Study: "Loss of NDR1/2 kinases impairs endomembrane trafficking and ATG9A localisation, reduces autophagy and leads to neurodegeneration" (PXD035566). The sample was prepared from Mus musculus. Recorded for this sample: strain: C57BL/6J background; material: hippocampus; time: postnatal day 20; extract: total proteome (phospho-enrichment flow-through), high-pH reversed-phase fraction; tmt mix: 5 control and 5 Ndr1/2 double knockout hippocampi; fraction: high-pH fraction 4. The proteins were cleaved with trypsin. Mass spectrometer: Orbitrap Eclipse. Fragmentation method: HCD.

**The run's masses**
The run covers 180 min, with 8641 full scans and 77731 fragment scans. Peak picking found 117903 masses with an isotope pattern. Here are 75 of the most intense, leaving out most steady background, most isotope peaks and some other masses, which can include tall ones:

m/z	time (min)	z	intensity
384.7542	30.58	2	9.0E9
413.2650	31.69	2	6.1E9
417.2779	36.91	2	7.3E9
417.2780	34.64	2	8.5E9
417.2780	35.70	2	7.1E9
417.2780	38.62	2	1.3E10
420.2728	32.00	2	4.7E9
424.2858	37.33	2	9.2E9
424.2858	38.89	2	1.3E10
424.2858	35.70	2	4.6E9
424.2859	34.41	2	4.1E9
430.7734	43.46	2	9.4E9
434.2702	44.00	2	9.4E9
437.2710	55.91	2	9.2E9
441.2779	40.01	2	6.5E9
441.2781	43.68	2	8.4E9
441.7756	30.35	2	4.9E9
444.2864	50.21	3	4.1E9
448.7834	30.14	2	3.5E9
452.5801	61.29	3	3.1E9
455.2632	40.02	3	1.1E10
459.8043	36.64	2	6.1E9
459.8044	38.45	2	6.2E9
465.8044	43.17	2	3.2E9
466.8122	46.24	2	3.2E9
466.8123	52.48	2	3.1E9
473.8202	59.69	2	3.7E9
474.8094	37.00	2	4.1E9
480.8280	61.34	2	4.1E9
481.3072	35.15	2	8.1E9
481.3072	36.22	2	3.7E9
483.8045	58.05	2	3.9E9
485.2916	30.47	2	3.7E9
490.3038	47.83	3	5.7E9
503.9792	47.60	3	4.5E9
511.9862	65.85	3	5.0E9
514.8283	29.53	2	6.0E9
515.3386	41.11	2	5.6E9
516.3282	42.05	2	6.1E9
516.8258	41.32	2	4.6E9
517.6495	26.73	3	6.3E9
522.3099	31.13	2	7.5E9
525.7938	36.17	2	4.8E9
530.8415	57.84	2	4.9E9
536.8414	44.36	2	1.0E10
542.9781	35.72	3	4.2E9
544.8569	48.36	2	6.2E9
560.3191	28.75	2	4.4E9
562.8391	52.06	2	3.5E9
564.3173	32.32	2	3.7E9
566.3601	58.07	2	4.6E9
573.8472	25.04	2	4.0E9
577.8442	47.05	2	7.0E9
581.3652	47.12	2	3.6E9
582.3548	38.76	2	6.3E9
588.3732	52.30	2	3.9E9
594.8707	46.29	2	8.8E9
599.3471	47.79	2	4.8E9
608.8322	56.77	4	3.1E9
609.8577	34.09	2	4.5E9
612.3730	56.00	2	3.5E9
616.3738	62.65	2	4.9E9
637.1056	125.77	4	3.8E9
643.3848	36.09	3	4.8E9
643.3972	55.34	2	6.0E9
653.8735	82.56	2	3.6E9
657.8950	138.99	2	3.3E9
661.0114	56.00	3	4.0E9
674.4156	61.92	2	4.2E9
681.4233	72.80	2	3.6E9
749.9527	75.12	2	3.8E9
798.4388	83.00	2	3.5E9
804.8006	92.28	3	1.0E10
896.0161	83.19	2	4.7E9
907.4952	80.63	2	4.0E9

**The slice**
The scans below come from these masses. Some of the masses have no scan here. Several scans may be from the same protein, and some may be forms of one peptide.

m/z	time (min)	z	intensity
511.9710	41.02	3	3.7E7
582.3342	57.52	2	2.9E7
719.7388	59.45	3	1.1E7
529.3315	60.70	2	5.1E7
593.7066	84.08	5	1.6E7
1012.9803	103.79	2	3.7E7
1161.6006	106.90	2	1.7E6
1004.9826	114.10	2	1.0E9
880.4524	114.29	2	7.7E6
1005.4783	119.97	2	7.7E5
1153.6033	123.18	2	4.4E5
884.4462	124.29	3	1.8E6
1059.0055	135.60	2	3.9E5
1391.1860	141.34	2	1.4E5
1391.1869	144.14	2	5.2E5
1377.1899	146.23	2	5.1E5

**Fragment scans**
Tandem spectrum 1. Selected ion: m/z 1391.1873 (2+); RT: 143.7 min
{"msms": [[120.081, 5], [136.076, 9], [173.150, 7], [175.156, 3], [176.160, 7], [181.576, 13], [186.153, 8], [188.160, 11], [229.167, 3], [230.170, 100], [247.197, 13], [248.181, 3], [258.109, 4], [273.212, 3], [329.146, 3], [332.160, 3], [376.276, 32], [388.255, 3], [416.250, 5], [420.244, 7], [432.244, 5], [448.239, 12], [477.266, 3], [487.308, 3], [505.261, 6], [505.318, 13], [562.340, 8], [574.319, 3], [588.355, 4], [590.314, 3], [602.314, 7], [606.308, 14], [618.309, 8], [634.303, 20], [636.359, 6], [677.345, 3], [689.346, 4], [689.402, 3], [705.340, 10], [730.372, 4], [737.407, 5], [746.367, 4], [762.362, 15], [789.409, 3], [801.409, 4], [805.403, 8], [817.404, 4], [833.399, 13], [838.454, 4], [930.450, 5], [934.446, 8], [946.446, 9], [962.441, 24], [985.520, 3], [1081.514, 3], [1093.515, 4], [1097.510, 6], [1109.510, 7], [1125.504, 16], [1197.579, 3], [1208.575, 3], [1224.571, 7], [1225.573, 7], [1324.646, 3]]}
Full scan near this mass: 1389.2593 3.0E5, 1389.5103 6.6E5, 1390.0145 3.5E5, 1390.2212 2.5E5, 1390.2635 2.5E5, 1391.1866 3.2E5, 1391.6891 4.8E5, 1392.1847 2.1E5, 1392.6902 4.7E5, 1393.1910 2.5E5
Assignments:
376.276	y1+ +K[TMT6plex]
505.318	y2+ +E
636.359	y3+ +M
737.407	y4+ +T
838.454	y5+ +T
985.520	y6+ +F
448.239	b1+ +[TMT6plex]-W[Dioxidation]
505.261	b2+ +G
634.303	b3+ +E
705.340	b4+ +A
762.362	b5+ +G
833.399	b6+ +A
962.441	b7+ +E
1125.504	b8+ +Y
1224.571	b9+ +V
487.308	y2-H2O+
420.244	a1+
477.266	a2+
606.308	a3+
677.345	a4+
805.403	a6+
934.446	a7+
1097.510	a8+
258.109	internal GEA
329.146	internal EAGA
120.081	imm. F
136.076	imm. Y
230.170	whole tag
1225.573	b9+ 13C
Shortlist:
1) [TMT6plex]-W[Dioxidation]GEAGAEYVVESTGVFTTMEK[TMT6plex] - probable
Protein: Glyceraldehyde-3-phosphate dehydrogenase (Gapdh, P16858)

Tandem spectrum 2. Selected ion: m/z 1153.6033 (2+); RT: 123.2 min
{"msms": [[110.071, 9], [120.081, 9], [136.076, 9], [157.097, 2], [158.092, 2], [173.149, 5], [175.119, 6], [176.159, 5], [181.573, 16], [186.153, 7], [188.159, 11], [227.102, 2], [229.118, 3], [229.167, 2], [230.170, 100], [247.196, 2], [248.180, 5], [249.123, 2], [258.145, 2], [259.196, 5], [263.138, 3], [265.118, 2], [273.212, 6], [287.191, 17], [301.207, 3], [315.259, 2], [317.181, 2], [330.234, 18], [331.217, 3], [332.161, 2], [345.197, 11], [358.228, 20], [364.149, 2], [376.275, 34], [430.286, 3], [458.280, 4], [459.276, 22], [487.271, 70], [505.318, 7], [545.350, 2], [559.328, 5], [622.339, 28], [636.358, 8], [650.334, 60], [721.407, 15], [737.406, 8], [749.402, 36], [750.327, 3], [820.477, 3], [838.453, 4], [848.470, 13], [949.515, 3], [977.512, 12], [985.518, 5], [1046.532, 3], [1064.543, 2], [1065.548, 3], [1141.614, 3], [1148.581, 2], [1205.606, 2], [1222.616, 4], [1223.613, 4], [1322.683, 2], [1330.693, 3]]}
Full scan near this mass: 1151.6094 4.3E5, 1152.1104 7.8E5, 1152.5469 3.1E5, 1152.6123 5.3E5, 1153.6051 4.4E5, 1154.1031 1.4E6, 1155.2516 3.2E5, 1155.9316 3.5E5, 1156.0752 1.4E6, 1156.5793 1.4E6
Against scan 1, this peptide measures about 475.17 Da lighter. Recurring here: that scan's y1+, y2+, y3+, y4+, y5+ and y6+. Moved by the same mass: that scan's b5+ to 287.191 (b1+ here), b6+ to 358.228 (b2+ here), b7+ to 487.271 (b3+ here), b8+ to 650.334 (b4+ here), b9+ to 749.402 (b5+ here).
Assignments:
376.275	y1+ +K[TMT6plex]
505.318	y2+ +E
636.358	y3+ +M
737.406	y4+ +T
838.453	y5+ +T
985.518	y6+ +F
1141.614	y8+ +GV
287.191	b1+ +[TMT6plex]-G
358.228	b2+ +A
487.271	b3+ +E
650.334	b4+ +Y
749.402	b5+ +V
848.470	b6+ +V
977.512	b7+ +E
1064.543	b8+ +S
1222.616	b10+ +TG
1046.532	b8-H2O+
259.196	a1+
330.234	a2+
459.276	a3+
622.339	a4+
721.407	a5+
820.477	a6+
949.515	a7+
157.097	internal GV
229.118	internal VE
249.123	internal FT
258.145	internal TGV
263.138	internal YV
364.149	internal AEY
120.081	imm. F
136.076	imm. Y
230.170	whole tag
1223.613	b10+ 13C
Shortlist:
1) [TMT6plex]-GAEYVVESTGVFTTMEK[TMT6plex] - secure
Protein: Glyceraldehyde-3-phosphate dehydrogenase (Gapdh, P16858)

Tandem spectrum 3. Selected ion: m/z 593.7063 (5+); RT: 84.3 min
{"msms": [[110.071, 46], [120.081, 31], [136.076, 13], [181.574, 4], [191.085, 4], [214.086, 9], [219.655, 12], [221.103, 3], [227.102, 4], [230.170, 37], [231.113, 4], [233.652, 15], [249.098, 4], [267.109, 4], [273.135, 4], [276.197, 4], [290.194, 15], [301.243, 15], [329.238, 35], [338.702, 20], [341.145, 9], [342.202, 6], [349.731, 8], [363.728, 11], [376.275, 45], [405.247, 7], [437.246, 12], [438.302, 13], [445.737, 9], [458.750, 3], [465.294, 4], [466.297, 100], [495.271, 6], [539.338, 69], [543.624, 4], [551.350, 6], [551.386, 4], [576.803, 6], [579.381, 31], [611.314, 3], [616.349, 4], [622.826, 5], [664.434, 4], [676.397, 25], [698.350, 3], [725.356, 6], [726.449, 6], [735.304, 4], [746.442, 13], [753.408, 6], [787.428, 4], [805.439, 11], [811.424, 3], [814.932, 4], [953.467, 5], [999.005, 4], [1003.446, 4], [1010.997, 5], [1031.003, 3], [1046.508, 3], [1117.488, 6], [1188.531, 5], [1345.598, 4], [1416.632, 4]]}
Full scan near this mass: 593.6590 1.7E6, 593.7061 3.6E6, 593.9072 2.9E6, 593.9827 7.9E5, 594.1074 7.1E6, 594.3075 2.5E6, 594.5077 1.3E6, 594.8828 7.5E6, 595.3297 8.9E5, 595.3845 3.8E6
Assignments:
376.275	y1+ +K[TMT6plex]
539.338	y2+ +Y
676.397	y3+ +H
338.702	y3++
805.439	y4+ +E
622.826	y8++
814.932	y11++ +DRI
543.624	y11+++
1010.997	y15++
1046.508	y16++ +A
329.238	b1+ +[TMT6plex]-V
466.297	b2+ +H
233.652	b2++
579.381	b3+ +L
290.194	b3++
726.449	b4+ +F
363.728	b4++
437.246	b5++ +M[Oxidation]
611.314	b9++
1031.003	b16++
787.428	y4-H2O+
301.243	a1+
438.302	a2+
551.386	a3+
227.102	internal PE
249.098	internal EH-H2O
267.109	internal EH
341.145	internal PEN
110.071	imm. H
120.081	imm. F
136.076	imm. Y
230.170	whole tag
Shortlist:
1) [TMT6plex]-VHLFM[Oxidation]AGGYDDRIPENVEHYK[TMT6plex] - secure
Protein: Alpha-1,3/1,6-mannosyltransferase ALG2 (Alg2, Q9DBE8)

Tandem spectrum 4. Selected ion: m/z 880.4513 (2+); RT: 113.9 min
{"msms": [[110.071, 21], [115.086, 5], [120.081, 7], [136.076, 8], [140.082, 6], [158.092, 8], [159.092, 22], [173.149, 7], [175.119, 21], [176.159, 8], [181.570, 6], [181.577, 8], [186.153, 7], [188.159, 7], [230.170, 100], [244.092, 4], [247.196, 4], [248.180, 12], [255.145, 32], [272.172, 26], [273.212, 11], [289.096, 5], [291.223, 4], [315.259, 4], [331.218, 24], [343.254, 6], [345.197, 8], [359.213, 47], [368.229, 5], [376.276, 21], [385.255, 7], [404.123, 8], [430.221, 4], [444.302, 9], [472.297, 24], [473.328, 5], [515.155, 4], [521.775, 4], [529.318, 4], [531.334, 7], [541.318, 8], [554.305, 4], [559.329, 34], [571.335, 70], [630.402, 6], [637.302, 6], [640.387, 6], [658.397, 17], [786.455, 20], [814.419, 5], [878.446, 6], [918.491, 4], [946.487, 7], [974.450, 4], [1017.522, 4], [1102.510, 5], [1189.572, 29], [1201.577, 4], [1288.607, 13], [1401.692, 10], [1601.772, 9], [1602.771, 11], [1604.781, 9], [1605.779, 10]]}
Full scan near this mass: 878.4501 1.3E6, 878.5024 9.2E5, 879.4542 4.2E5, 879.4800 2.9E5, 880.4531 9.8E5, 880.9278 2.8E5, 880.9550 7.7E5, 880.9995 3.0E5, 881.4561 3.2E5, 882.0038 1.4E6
Assignments:
175.119	y1+ +R
272.172	y2+ +P
385.255	y3+ +L
571.335	y4+ +W
814.419	y7+ +AGD
974.450	y8+ +C[Carbamidomethyl]
1102.510	y9+ +Q
1201.577	y10+ +V
1288.607	y11+ +S
1401.692	y12+ +L
359.213	b1+ +[TMT6plex]-E
472.297	b2+ +L
559.329	b3+ +S
658.397	b4+ +V
786.455	b5+ +Q
946.487	b6+ +C[Carbamidomethyl]
1017.522	b7+ +A
1189.572	b9+ +GD
158.092	y1-NH3+
255.145	y2-NH3+
368.229	y3-NH3+
554.305	y4-NH3+
541.318	b3-H2O+
640.387	b4-H2O+
331.218	a1+
444.302	a2+
531.334	a3+
630.402	a4+
918.491	a6+
244.092	internal AGD
289.096	internal QC[Carbamidomethyl]
404.123	internal C[Carbamidomethyl]AGD
159.092	imm. W
230.170	whole tag
Shortlist:
1) [TMT6plex]-ELSVQC[Carbamidomethyl]AGDWLPR - secure
Protein: Alpha-1,3/1,6-mannosyltransferase ALG2 (Alg2, Q9DBE8)

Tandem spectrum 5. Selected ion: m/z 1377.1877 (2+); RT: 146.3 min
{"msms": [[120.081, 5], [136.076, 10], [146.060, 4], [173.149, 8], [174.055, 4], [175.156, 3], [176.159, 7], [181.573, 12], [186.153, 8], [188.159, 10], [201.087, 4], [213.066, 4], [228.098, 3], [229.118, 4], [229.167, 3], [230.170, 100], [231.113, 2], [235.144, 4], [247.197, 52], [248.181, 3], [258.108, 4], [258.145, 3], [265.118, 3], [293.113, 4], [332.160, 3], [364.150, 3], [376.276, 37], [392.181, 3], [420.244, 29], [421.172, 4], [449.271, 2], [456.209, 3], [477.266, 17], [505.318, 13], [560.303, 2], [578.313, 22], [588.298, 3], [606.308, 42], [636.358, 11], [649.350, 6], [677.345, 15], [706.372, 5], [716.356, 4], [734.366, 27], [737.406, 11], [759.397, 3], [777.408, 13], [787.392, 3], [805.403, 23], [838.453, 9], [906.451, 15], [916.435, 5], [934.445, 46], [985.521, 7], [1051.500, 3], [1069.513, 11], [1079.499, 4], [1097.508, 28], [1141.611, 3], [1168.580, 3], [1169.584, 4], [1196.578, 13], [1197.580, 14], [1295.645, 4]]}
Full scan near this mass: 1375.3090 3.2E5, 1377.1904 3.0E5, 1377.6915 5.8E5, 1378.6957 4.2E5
Relative to scan 1, this peptide measures about 28.00 Da lighter. Shared peaks include scan 1's y1+, y2+, y3+, y4+, y5+ and y6+. Shifted by that mass: scan 1's b1+ to 420.244, b2+ to 477.266, b3+ to 606.308, b4+ to 677.345, b5+ to 734.366.
Assignments:
376.276	y1+ +K[TMT6plex]
505.318	y2+ +E
636.358	y3+ +M
737.406	y4+ +T
838.453	y5+ +T
985.521	y6+ +F
1141.611	y8+ +GV
420.244	b1+ +[TMT6plex]-W[Trp->Kynurenin]
477.266	b2+ +G
606.308	b3+ +E
677.345	b4+ +A
734.366	b5+ +G
805.403	b6+ +A
934.445	b7+ +E
1097.508	b8+ +Y
1196.578	b9+ +V
1295.645	b10+ +V
588.298	b3-H2O+
716.356	b5-H2O+
787.392	b6-H2O+
916.435	b7-H2O+
1079.499	b8-H2O+
449.271	a2+
578.313	a3+
649.350	a4+
706.372	a5+
777.408	a6+
906.451	a7+
1069.513	a8+
1168.580	a9+
201.087	internal EA
229.118	internal VE
258.108	internal GEA
258.145	internal TGV
265.118	internal EY-CO
293.113	internal EY
364.150	internal AEY
392.181	internal EYV
421.172	internal GAEY
120.081	imm. F
136.076	imm. Y
230.170	whole tag
1169.584	a9+ 13C
1197.580	b9+ 13C
Shortlist:
1) [TMT6plex]-W[Trp->Kynurenin]GEAGAEYVVESTGVFTTMEK[TMT6plex] - probable
Protein: Glyceraldehyde-3-phosphate dehydrogenase (Gapdh, P16858)

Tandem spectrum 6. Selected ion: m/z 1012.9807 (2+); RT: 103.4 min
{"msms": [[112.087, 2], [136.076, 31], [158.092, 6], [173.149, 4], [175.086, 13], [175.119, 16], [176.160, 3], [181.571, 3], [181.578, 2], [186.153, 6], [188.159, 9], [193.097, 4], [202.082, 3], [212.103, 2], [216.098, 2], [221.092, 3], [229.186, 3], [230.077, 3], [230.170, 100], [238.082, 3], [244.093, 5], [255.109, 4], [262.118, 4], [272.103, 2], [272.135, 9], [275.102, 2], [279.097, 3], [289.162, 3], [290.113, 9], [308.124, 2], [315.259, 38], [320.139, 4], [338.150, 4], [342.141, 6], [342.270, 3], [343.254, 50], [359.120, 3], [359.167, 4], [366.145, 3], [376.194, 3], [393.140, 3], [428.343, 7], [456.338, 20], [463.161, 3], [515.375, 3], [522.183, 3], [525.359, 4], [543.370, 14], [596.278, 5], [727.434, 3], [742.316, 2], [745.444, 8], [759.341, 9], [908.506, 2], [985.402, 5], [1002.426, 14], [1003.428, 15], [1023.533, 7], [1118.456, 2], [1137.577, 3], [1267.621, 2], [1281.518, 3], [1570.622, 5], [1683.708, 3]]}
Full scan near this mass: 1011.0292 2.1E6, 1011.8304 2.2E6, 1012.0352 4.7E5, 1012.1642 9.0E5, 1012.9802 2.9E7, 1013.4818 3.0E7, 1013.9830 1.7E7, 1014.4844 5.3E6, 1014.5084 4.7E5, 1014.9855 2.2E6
Assignments:
175.119	y1+ +R
289.162	y2+ +N
376.194	y3+ +S
596.278	y5+ +GY
759.341	y6+ +Y
1002.426	y8+ +NE
343.254	b1+ +[TMT6plex]-L
456.338	b2+ +I
543.370	b3+ +S
745.444	b4+ +W[Oxidation]
908.506	b5+ +Y
1023.533	b6+ +D
1137.577	b7+ +N
158.092	y1-NH3+
272.135	y2-NH3+
359.167	y3-NH3+
742.316	y6-NH3+
985.402	y8-NH3+
525.359	b3-H2O+
727.434	b4-H2O+
315.259	a1+
428.343	a2+
515.375	a3+
193.097	internal YG-CO
202.082	internal SN
216.098	internal NE-CO
221.092	internal YG
230.077	internal DN
244.093	internal NE
262.118	internal SW[Oxidation]-CO
272.103	internal SW[Oxidation]-H2O
279.097	internal YD
290.113	internal SW[Oxidation]
308.124	internal GYS
338.150	internal W[Oxidation]Y-CO
359.120	internal DNE
366.145	internal W[Oxidation]Y
393.140	internal YDN
522.183	internal YDNE
112.087	imm. R-NH3
136.076	imm. Y
230.170	whole tag
1003.428	y8+ 13C
Shortlist:
1) [TMT6plex]-LISW[Oxidation]YDNEYGYSNR - probable
Protein: Glyceraldehyde-3-phosphate dehydrogenase (Gapdh, P16858)

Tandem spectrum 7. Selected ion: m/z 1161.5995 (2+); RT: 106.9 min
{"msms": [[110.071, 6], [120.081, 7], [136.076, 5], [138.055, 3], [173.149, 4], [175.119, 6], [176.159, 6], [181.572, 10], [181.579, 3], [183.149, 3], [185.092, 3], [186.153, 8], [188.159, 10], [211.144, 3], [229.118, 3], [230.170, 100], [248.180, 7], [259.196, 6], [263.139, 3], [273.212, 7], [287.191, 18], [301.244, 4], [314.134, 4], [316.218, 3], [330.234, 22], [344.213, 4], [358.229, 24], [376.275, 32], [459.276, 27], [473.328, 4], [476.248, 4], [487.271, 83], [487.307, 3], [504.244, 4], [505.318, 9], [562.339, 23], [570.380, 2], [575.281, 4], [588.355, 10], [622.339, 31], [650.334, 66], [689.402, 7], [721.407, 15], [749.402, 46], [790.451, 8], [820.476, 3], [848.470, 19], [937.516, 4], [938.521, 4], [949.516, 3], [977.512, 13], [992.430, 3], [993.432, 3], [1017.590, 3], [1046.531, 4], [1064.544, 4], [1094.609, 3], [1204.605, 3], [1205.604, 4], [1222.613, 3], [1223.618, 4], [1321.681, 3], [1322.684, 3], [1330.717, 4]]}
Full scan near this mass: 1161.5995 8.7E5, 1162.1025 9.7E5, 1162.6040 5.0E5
Compared with scan 2, this peptide measures about 15.99 Da heavier. Shared peaks include scan 2's b4+, b5+, b6+, b7+, b8+, b10+, y1+ and y2+.
Assignments:
376.275	y1+ +K[TMT6plex]
505.318	y2+ +E
287.191	b1+ +[TMT6plex]-G
358.229	b2+ +A
487.271	b3+ +E
650.334	b4+ +Y
749.402	b5+ +V
848.470	b6+ +V
977.512	b7+ +E
1064.544	b8+ +S
1222.613	b10+ +TG
1321.681	b11+ +V
487.307	y2-H2O+
588.355	y3-CH4SO+
689.402	y4-CH4SO+
790.451	y5-CH4SO+
937.516	y6-CH4SO+
1046.531	b8-H2O+
1204.605	b10-H2O+
259.196	a1+
330.234	a2+
459.276	a3+
622.339	a4+
721.407	a5+
820.476	a6+
949.516	a7+
229.118	internal VE
263.139	internal YV
120.081	imm. F
136.076	imm. Y
230.170	whole tag
938.521	y6-CH4SO+ 13C
1205.604	b10-H2O+ 13C
1223.618	b10+ 13C
1322.684	b11+ 13C
Shortlist:
1) [TMT6plex]-GAEYVVESTGVFTTM[Oxidation]EK[TMT6plex] - secure
Protein: Glyceraldehyde-3-phosphate dehydrogenase (Gapdh, P16858)

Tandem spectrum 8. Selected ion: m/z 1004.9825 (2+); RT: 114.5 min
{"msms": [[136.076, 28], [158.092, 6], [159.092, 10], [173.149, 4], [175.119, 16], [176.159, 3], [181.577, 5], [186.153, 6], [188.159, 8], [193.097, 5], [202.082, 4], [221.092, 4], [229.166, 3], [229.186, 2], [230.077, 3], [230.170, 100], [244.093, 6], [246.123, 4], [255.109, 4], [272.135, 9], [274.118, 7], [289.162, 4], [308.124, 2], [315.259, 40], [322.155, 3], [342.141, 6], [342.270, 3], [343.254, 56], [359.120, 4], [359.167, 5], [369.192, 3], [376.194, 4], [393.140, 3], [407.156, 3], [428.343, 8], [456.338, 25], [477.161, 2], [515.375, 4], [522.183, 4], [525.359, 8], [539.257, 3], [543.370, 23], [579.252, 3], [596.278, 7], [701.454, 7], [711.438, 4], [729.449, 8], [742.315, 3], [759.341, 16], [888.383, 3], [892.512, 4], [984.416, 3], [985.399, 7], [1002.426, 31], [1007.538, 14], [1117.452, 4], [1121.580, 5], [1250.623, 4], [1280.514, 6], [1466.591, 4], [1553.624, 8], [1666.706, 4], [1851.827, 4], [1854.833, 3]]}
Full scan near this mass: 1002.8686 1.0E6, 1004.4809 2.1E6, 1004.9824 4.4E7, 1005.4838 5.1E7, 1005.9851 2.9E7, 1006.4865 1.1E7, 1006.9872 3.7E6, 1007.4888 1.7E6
Compared with scan 6, the neutral mass is about 16.00 Da lighter. Recurring here: scan 6's b2+, b3+, y1+, y2+, y3+, y5+, y6+ and y8+. Moved by the same mass: scan 6's b4+ to 729.449, b5+ to 892.512, b6+ to 1007.538, b7+ to 1121.580.
Assignments:
175.119	y1+ +R
289.162	y2+ +N
376.194	y3+ +S
539.257	y4+ +Y
596.278	y5+ +G
759.341	y6+ +Y
888.383	y7+ +E
1002.426	y8+ +N
1117.452	y9+ +D
1280.514	y10+ +Y
1466.591	y11+ +W
1553.624	y12+ +S
1666.706	y13+ +I
343.254	b1+ +[TMT6plex]-L
456.338	b2+ +I
543.370	b3+ +S
729.449	b4+ +W
892.512	b5+ +Y
1007.538	b6+ +D
1121.580	b7+ +N
1250.623	b8+ +E
158.092	y1-NH3+
272.135	y2-NH3+
359.167	y3-NH3+
579.252	y5-NH3+
742.315	y6-NH3+
984.416	y8-H2O+
985.399	y8-NH3+
525.359	b3-H2O+
711.438	b4-H2O+
315.259	a1+
428.343	a2+
515.375	a3+
701.454	a4+
193.097	internal YG-CO
202.082	internal SN
221.092	internal YG
230.077	internal DN
244.093	internal NE
246.123	internal SW-CO
274.118	internal SW
308.124	internal GYS
359.120	internal DNE
393.140	internal YDN
407.156	internal NEY
522.183	internal YDNE
136.076	imm. Y
159.092	imm. W
230.170	whole tag
Shortlist:
1) [TMT6plex]-LISWYDNEYGYSNR - secure
Protein: Glyceraldehyde-3-phosphate dehydrogenase (Gapdh, P16858)

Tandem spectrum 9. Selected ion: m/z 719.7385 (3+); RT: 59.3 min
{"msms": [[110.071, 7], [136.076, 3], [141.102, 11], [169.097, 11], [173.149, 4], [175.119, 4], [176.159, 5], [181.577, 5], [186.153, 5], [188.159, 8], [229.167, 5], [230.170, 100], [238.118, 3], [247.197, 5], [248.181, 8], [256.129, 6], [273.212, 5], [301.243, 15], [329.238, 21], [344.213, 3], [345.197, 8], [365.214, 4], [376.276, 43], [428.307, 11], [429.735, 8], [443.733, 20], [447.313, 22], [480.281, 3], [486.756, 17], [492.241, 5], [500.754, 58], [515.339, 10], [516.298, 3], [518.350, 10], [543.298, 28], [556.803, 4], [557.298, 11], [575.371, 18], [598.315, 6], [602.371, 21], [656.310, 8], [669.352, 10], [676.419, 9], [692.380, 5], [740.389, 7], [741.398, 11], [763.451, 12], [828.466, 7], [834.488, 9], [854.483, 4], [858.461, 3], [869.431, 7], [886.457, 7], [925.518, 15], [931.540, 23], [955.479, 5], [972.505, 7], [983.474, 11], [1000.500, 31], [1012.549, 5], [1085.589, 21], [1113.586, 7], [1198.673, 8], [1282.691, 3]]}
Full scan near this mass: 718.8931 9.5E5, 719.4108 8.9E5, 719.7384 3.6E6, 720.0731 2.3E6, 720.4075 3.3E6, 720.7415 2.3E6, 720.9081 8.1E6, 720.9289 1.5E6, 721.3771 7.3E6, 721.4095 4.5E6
Assignments:
376.276	y1+ +K[TMT6plex]
447.313	y2+ +A
518.350	y3+ +A
575.371	y4+ +G
676.419	y5+ +T
763.451	y6+ +S
834.488	y7+ +A
931.540	y8+ +P
345.197	b1+ +[TMT6plex]-D
886.457	b7+
443.733	b7++
1000.500	b8+ +N
500.754	b8++
1113.586	b9+ +I
557.298	b9++
741.398	b13++
692.380	y12-NH3++
598.315	b4-NH3+
669.352	b5-NH3+
740.389	b6-NH3+
869.431	b7-NH3+
983.474	b8-NH3+
492.241	b8-NH3++
858.461	a7+
972.505	a8+
1085.589	a9+
141.102	internal PA-CO
169.097	internal PA
238.118	internal PAS-H2O
256.129	internal PAS
230.170	whole tag
Shortlist:
1) [TMT6plex]-DGRGAAQ[Deamidated]NIIPASTGAAK[TMT6plex] - probable
Protein: Glyceraldehyde-3-phosphate dehydrogenase (Gapdh, P16858)

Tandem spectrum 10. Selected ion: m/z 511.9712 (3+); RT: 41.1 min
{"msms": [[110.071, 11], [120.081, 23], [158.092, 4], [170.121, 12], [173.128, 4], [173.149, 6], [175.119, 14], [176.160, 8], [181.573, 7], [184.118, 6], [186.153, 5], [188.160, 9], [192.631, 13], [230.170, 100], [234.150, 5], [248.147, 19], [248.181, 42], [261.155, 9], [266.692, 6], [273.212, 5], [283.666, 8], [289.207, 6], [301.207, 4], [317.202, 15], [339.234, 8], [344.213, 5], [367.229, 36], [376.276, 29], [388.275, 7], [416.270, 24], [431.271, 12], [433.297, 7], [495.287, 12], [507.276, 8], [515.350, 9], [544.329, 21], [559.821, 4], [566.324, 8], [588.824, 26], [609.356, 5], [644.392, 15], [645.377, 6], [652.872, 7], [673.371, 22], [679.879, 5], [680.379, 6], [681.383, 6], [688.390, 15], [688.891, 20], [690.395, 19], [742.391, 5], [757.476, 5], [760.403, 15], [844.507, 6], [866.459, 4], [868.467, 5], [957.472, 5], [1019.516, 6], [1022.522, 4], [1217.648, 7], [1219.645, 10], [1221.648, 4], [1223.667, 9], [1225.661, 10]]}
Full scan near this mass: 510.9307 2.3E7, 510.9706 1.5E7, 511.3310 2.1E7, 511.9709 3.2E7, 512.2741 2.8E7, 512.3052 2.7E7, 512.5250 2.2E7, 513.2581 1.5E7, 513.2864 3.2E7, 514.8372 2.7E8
Assignments:
376.276	y1+ +K[TMT6plex]
266.692	y2++ +R
431.271	y5++ +SLE
673.371	b4+
760.403	b5+ +S
515.350	y2-NH3+
644.392	y3-NH3+
757.476	y4-NH3+
844.507	y5-NH3+
742.391	b5-H2O+
317.202	a1+
645.377	a4+
230.170	whole tag
Shortlist:
1) [TMT6plex]-DLTNSLERK[TMT6plex] - secure
Protein: TNFAIP3 interacting protein 3 (Tnip3, A0A1D5RMN0)

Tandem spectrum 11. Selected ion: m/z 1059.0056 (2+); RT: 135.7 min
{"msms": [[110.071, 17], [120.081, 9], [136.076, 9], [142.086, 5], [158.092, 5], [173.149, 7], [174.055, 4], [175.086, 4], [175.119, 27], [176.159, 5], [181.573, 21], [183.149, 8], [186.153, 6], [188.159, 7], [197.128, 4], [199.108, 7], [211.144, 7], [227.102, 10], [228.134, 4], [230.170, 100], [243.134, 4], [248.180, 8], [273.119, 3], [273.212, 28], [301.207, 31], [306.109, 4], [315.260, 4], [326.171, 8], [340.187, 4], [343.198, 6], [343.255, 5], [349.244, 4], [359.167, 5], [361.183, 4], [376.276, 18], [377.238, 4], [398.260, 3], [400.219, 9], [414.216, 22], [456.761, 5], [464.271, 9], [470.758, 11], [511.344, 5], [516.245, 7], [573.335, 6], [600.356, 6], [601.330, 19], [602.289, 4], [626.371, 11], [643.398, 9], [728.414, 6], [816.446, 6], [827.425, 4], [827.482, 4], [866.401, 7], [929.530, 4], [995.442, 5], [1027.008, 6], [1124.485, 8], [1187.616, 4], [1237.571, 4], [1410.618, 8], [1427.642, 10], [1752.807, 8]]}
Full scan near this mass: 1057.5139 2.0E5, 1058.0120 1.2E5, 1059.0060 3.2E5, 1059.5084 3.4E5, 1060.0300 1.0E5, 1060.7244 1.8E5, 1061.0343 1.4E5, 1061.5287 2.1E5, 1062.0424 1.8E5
Assignments:
175.119	y1+ +R
361.183	y3+ +AD
301.207	b1+ +[TMT6plex]-A
398.260	b2+ +P
511.344	b3+ +I
626.371	b4+ +D
816.446	b5+ +W[Trp->Kynurenin]
929.530	b6+ +I
1187.616	b8+ +EE
158.092	y1-NH3+
273.119	y2-NH3+
602.289	y6-CH4SO+
866.401	y8-CH4SO+
995.442	y9-CH4SO+
1124.485	y10-CH4SO+
1237.571	y11-CH4SO+
1427.642	y12-CH4SO+
1752.807	y15-CH4SO+
273.212	a1+
1027.008	parent-CH4SO++
326.171	internal PID
516.245	internal PIDW[Trp->Kynurenin]
136.076	imm. Y
230.170	whole tag
Shortlist:
1) [TMT6plex]-APIDW[Trp->Kynurenin]IEEYTTGM[Oxidation]ADR - probable
Protein: Alpha-1,3/1,6-mannosyltransferase ALG2 (Alg2, Q9DBE8)

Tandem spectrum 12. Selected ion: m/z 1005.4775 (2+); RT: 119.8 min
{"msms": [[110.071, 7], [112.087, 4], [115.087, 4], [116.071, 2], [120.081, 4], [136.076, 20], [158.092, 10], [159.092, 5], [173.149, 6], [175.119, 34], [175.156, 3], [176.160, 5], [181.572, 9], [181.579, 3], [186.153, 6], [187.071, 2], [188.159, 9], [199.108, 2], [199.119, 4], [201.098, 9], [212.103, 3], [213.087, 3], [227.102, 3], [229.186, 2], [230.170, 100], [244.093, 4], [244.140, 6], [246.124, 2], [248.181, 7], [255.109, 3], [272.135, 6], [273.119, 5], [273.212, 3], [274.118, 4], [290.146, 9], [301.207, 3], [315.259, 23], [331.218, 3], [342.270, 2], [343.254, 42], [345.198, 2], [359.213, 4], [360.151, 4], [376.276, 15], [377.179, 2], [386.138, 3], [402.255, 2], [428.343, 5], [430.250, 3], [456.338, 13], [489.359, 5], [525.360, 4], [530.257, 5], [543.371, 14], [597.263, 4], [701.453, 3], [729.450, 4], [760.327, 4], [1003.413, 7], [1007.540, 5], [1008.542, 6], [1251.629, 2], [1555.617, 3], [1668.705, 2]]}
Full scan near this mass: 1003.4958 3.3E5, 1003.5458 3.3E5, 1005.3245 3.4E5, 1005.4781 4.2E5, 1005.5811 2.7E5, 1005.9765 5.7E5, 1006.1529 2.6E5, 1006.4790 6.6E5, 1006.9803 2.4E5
Relative to scan 8, the neutral mass is about 0.99 Da heavier. Shared peaks include scan 8's b1+, b2+, b3+, b4+, b6+ and y1+. Shifted by that mass: scan 8's y2+ to 290.146, y3+ to 377.179, y5+ to 597.263, y6+ to 760.327, y8+ to 1003.413.
Assignments:
175.119	y1+ +R
290.146	y2+ +N[Deamidated]
377.179	y3+ +S
597.263	y5+ +GY
760.327	y6+ +Y
1003.413	y8+ +NE
343.254	b1+ +[TMT6plex]-L
456.338	b2+ +I
543.371	b3+ +S
729.450	b4+ +W
1007.540	b6+ +YD
158.092	y1-NH3+
272.135	y2-H2O+
273.119	y2-NH3+
360.151	y3-NH3+
525.360	b3-H2O+
315.259	a1+
428.343	a2+
701.453	a4+
244.093	internal NE
246.124	internal SW-CO
274.118	internal SW
112.087	imm. R-NH3
136.076	imm. Y
159.092	imm. W
230.170	whole tag
Shortlist:
1) [TMT6plex]-LISWYDNEYGYSN[Deamidated]R - secure
Protein: Glyceraldehyde-3-phosphate dehydrogenase (Gapdh, P16858)

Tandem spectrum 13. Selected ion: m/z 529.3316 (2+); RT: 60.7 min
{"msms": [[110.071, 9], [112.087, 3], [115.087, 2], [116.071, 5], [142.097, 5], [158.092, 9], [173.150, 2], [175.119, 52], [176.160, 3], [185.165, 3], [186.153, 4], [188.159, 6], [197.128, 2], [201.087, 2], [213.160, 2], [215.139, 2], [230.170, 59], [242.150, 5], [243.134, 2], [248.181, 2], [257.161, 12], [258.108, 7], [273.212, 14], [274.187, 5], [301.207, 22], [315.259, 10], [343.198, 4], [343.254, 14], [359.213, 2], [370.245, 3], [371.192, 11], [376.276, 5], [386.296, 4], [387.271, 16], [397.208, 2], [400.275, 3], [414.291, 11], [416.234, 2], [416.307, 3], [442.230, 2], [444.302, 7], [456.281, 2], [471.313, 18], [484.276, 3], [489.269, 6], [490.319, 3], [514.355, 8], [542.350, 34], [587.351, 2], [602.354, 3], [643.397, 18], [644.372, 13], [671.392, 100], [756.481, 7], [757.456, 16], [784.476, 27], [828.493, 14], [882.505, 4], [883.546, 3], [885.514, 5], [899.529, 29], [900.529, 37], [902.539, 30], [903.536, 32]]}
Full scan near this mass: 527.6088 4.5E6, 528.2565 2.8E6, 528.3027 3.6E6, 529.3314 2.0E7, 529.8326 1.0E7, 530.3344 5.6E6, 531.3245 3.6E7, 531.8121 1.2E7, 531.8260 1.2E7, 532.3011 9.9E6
Assignments:
175.119	y1+ +R
274.187	y2+ +V
387.271	y3+ +I
587.351	y5+ +AE
644.372	y6+ +G
757.456	y7+ +L
301.207	b1+ +[TMT6plex]-A
414.291	b2+ +L
471.313	b3+ +G
542.350	b4+ +A
671.392	b5+ +E
784.476	b6+ +I
883.546	b7+ +V
158.092	y1-NH3+
257.161	y2-NH3+
370.245	y3-NH3+
273.212	a1+
386.296	a2+
514.355	a4+
643.397	a5+
756.481	a6+
185.165	internal IV-CO
201.087	internal AE
213.160	internal IV
215.139	internal EI-CO
242.150	internal LGA
243.134	internal EI
258.108	internal GAE
371.192	internal LGAE
112.087	imm. R-NH3
230.170	whole tag
Shortlist:
1) [TMT6plex]-ALGAEIVR - secure
Protein: Cystathionine beta-synthase (Cbs, Q91WT9)

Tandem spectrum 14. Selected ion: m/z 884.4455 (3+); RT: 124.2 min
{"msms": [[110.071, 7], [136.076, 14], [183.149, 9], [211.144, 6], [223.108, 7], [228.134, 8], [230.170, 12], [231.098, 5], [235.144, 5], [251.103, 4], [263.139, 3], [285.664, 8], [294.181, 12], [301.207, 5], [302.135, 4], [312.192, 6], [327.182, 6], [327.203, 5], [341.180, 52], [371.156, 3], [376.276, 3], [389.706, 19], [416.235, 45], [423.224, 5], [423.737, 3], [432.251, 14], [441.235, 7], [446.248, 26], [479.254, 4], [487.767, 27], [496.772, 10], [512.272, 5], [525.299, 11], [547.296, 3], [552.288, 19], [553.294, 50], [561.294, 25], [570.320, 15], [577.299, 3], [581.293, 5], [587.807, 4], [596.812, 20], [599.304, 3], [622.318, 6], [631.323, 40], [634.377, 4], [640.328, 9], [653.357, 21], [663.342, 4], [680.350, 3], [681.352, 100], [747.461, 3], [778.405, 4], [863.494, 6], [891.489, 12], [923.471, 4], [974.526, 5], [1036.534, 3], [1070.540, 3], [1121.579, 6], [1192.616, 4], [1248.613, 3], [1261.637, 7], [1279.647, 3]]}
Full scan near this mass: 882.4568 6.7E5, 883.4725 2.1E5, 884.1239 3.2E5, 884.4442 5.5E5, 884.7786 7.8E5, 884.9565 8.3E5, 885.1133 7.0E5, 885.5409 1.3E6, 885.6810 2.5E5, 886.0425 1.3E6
Assignments:
376.276	y1+ +K[TMT6plex]
923.471	y6+
1070.540	y7+ +F
634.377	b4+
747.461	b5+ +L
1036.534	b7+ +C[Carbamidomethyl]E
1248.613	b9+ +PD
110.071	imm. H
230.170	whole tag
Shortlist:
1) [TMT6plex]-VTGFLC[Carbamidomethyl]EPDPVHFSEAMEK[TMT6plex] - probable
Protein: Alpha-1,3/1,6-mannosyltransferase ALG2 (Alg2, Q9DBE8)

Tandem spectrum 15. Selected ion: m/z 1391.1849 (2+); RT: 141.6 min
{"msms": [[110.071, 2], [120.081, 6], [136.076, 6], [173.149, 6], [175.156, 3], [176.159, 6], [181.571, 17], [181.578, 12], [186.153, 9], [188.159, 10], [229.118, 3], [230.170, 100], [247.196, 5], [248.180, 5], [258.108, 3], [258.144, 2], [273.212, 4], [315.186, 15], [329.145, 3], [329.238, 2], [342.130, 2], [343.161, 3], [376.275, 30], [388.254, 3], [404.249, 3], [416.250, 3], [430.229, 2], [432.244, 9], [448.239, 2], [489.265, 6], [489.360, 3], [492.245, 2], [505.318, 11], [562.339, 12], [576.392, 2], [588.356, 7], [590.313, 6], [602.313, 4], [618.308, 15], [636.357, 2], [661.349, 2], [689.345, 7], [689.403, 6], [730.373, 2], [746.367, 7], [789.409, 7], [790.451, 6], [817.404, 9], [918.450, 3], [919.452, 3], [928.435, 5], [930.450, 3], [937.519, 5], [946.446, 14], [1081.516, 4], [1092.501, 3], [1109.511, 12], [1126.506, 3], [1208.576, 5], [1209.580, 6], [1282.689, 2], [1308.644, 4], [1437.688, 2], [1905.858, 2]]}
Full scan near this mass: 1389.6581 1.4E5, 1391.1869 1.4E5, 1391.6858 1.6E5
Compared with scan 7, the neutral mass is about 459.17 Da heavier. Recurring here: that scan's y1+ and y2+. Moved by the same mass: scan 7's b1+ to 746.367 (b5+ here), b2+ to 817.404 (b6+ here), b3+ to 946.446 (b7+ here), b4+ to 1109.511 (b8+ here), b5+ to 1208.576 (b9+ here).
Assignments:
376.275	y1+ +K[TMT6plex]
505.318	y2+ +E
432.244	b1+ +[TMT6plex]-W[Oxidation]
489.265	b2+ +G
618.308	b3+ +E
689.345	b4+ +A
746.367	b5+ +G
817.404	b6+ +A
946.446	b7+ +E
1109.511	b8+ +Y
1208.576	b9+ +V
588.356	y3-CH4SO+
689.403	y4-CH4SO+
790.451	y5-CH4SO+
937.519	y6-CH4SO+
928.435	b7-H2O+
404.249	a1+
590.313	a3+
661.349	a4+
789.409	a6+
918.450	a7+
1081.516	a8+
258.108	internal GEA
258.144	internal TGV
329.145	internal EAGA
120.081	imm. F
136.076	imm. Y
230.170	whole tag
919.452	a7+ 13C
1209.580	b9+ 13C
Shortlist:
1) [TMT6plex]-W[Oxidation]GEAGAEYVVESTGVFTTM[Oxidation]EK[TMT6plex] - favoured
Protein: Glyceraldehyde-3-phosphate dehydrogenase (Gapdh, P16858), if the peptide is right

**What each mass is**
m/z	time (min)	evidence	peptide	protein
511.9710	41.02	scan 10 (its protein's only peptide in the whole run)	[TMT6plex]-DLTNSLERK[TMT6plex]	Tnip3 (rests on one peptide)
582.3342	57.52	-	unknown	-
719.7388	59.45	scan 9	[TMT6plex]-DGRGAAQ[Deamidated]NIIPASTGAAK[TMT6plex]	Gapdh
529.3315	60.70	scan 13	[TMT6plex]-ALGAEIVR	Cbs
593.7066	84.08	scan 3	[TMT6plex]-VHLFM[Oxidation]AGGYDDRIPENVEHYK[TMT6plex]	Alg2
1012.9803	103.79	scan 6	[TMT6plex]-LISW[Oxidation]YDNEYGYSNR	Gapdh
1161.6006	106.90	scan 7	[TMT6plex]-GAEYVVESTGVFTTM[Oxidation]EK[TMT6plex]	Gapdh
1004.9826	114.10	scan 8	[TMT6plex]-LISWYDNEYGYSNR	Gapdh
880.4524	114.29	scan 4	[TMT6plex]-ELSVQC[Carbamidomethyl]AGDWLPR	Alg2
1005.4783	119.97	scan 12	[TMT6plex]-LISWYDNEYGYSN[Deamidated]R	Gapdh
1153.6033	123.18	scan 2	[TMT6plex]-GAEYVVESTGVFTTMEK[TMT6plex]	Gapdh
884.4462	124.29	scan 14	[TMT6plex]-VTGFLC[Carbamidomethyl]EPDPVHFSEAMEK[TMT6plex]	Alg2
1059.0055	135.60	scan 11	[TMT6plex]-APIDW[Trp->Kynurenin]IEEYTTGM[Oxidation]ADR	Alg2
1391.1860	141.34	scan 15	[TMT6plex]-W[Oxidation]GEAGAEYVVESTGVFTTM[Oxidation]EK[TMT6plex] (uncertain)	Gapdh, if the peptide is right
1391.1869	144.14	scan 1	[TMT6plex]-W[Dioxidation]GEAGAEYVVESTGVFTTMEK[TMT6plex]	Gapdh
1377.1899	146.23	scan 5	[TMT6plex]-W[Trp->Kynurenin]GEAGAEYVVESTGVFTTMEK[TMT6plex]	Gapdh

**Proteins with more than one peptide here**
- Scans 1, 2, 5, 6, 7, 8, 9 and 12: 4 peptides of Glyceraldehyde-3-phosphate dehydrogenase (Gapdh, P16858). These scans cover residues 85-105, 196-213 and 308-321 of its 333 residues. Scan 15 may belong here too.
- Scans 3, 4, 11 and 14: 4 peptides of Alpha-1,3/1,6-mannosyltransferase ALG2 (Alg2, Q9DBE8). These scans cover residues 65-77, 157-172, 262-282 and 357-375 of its 415 residues.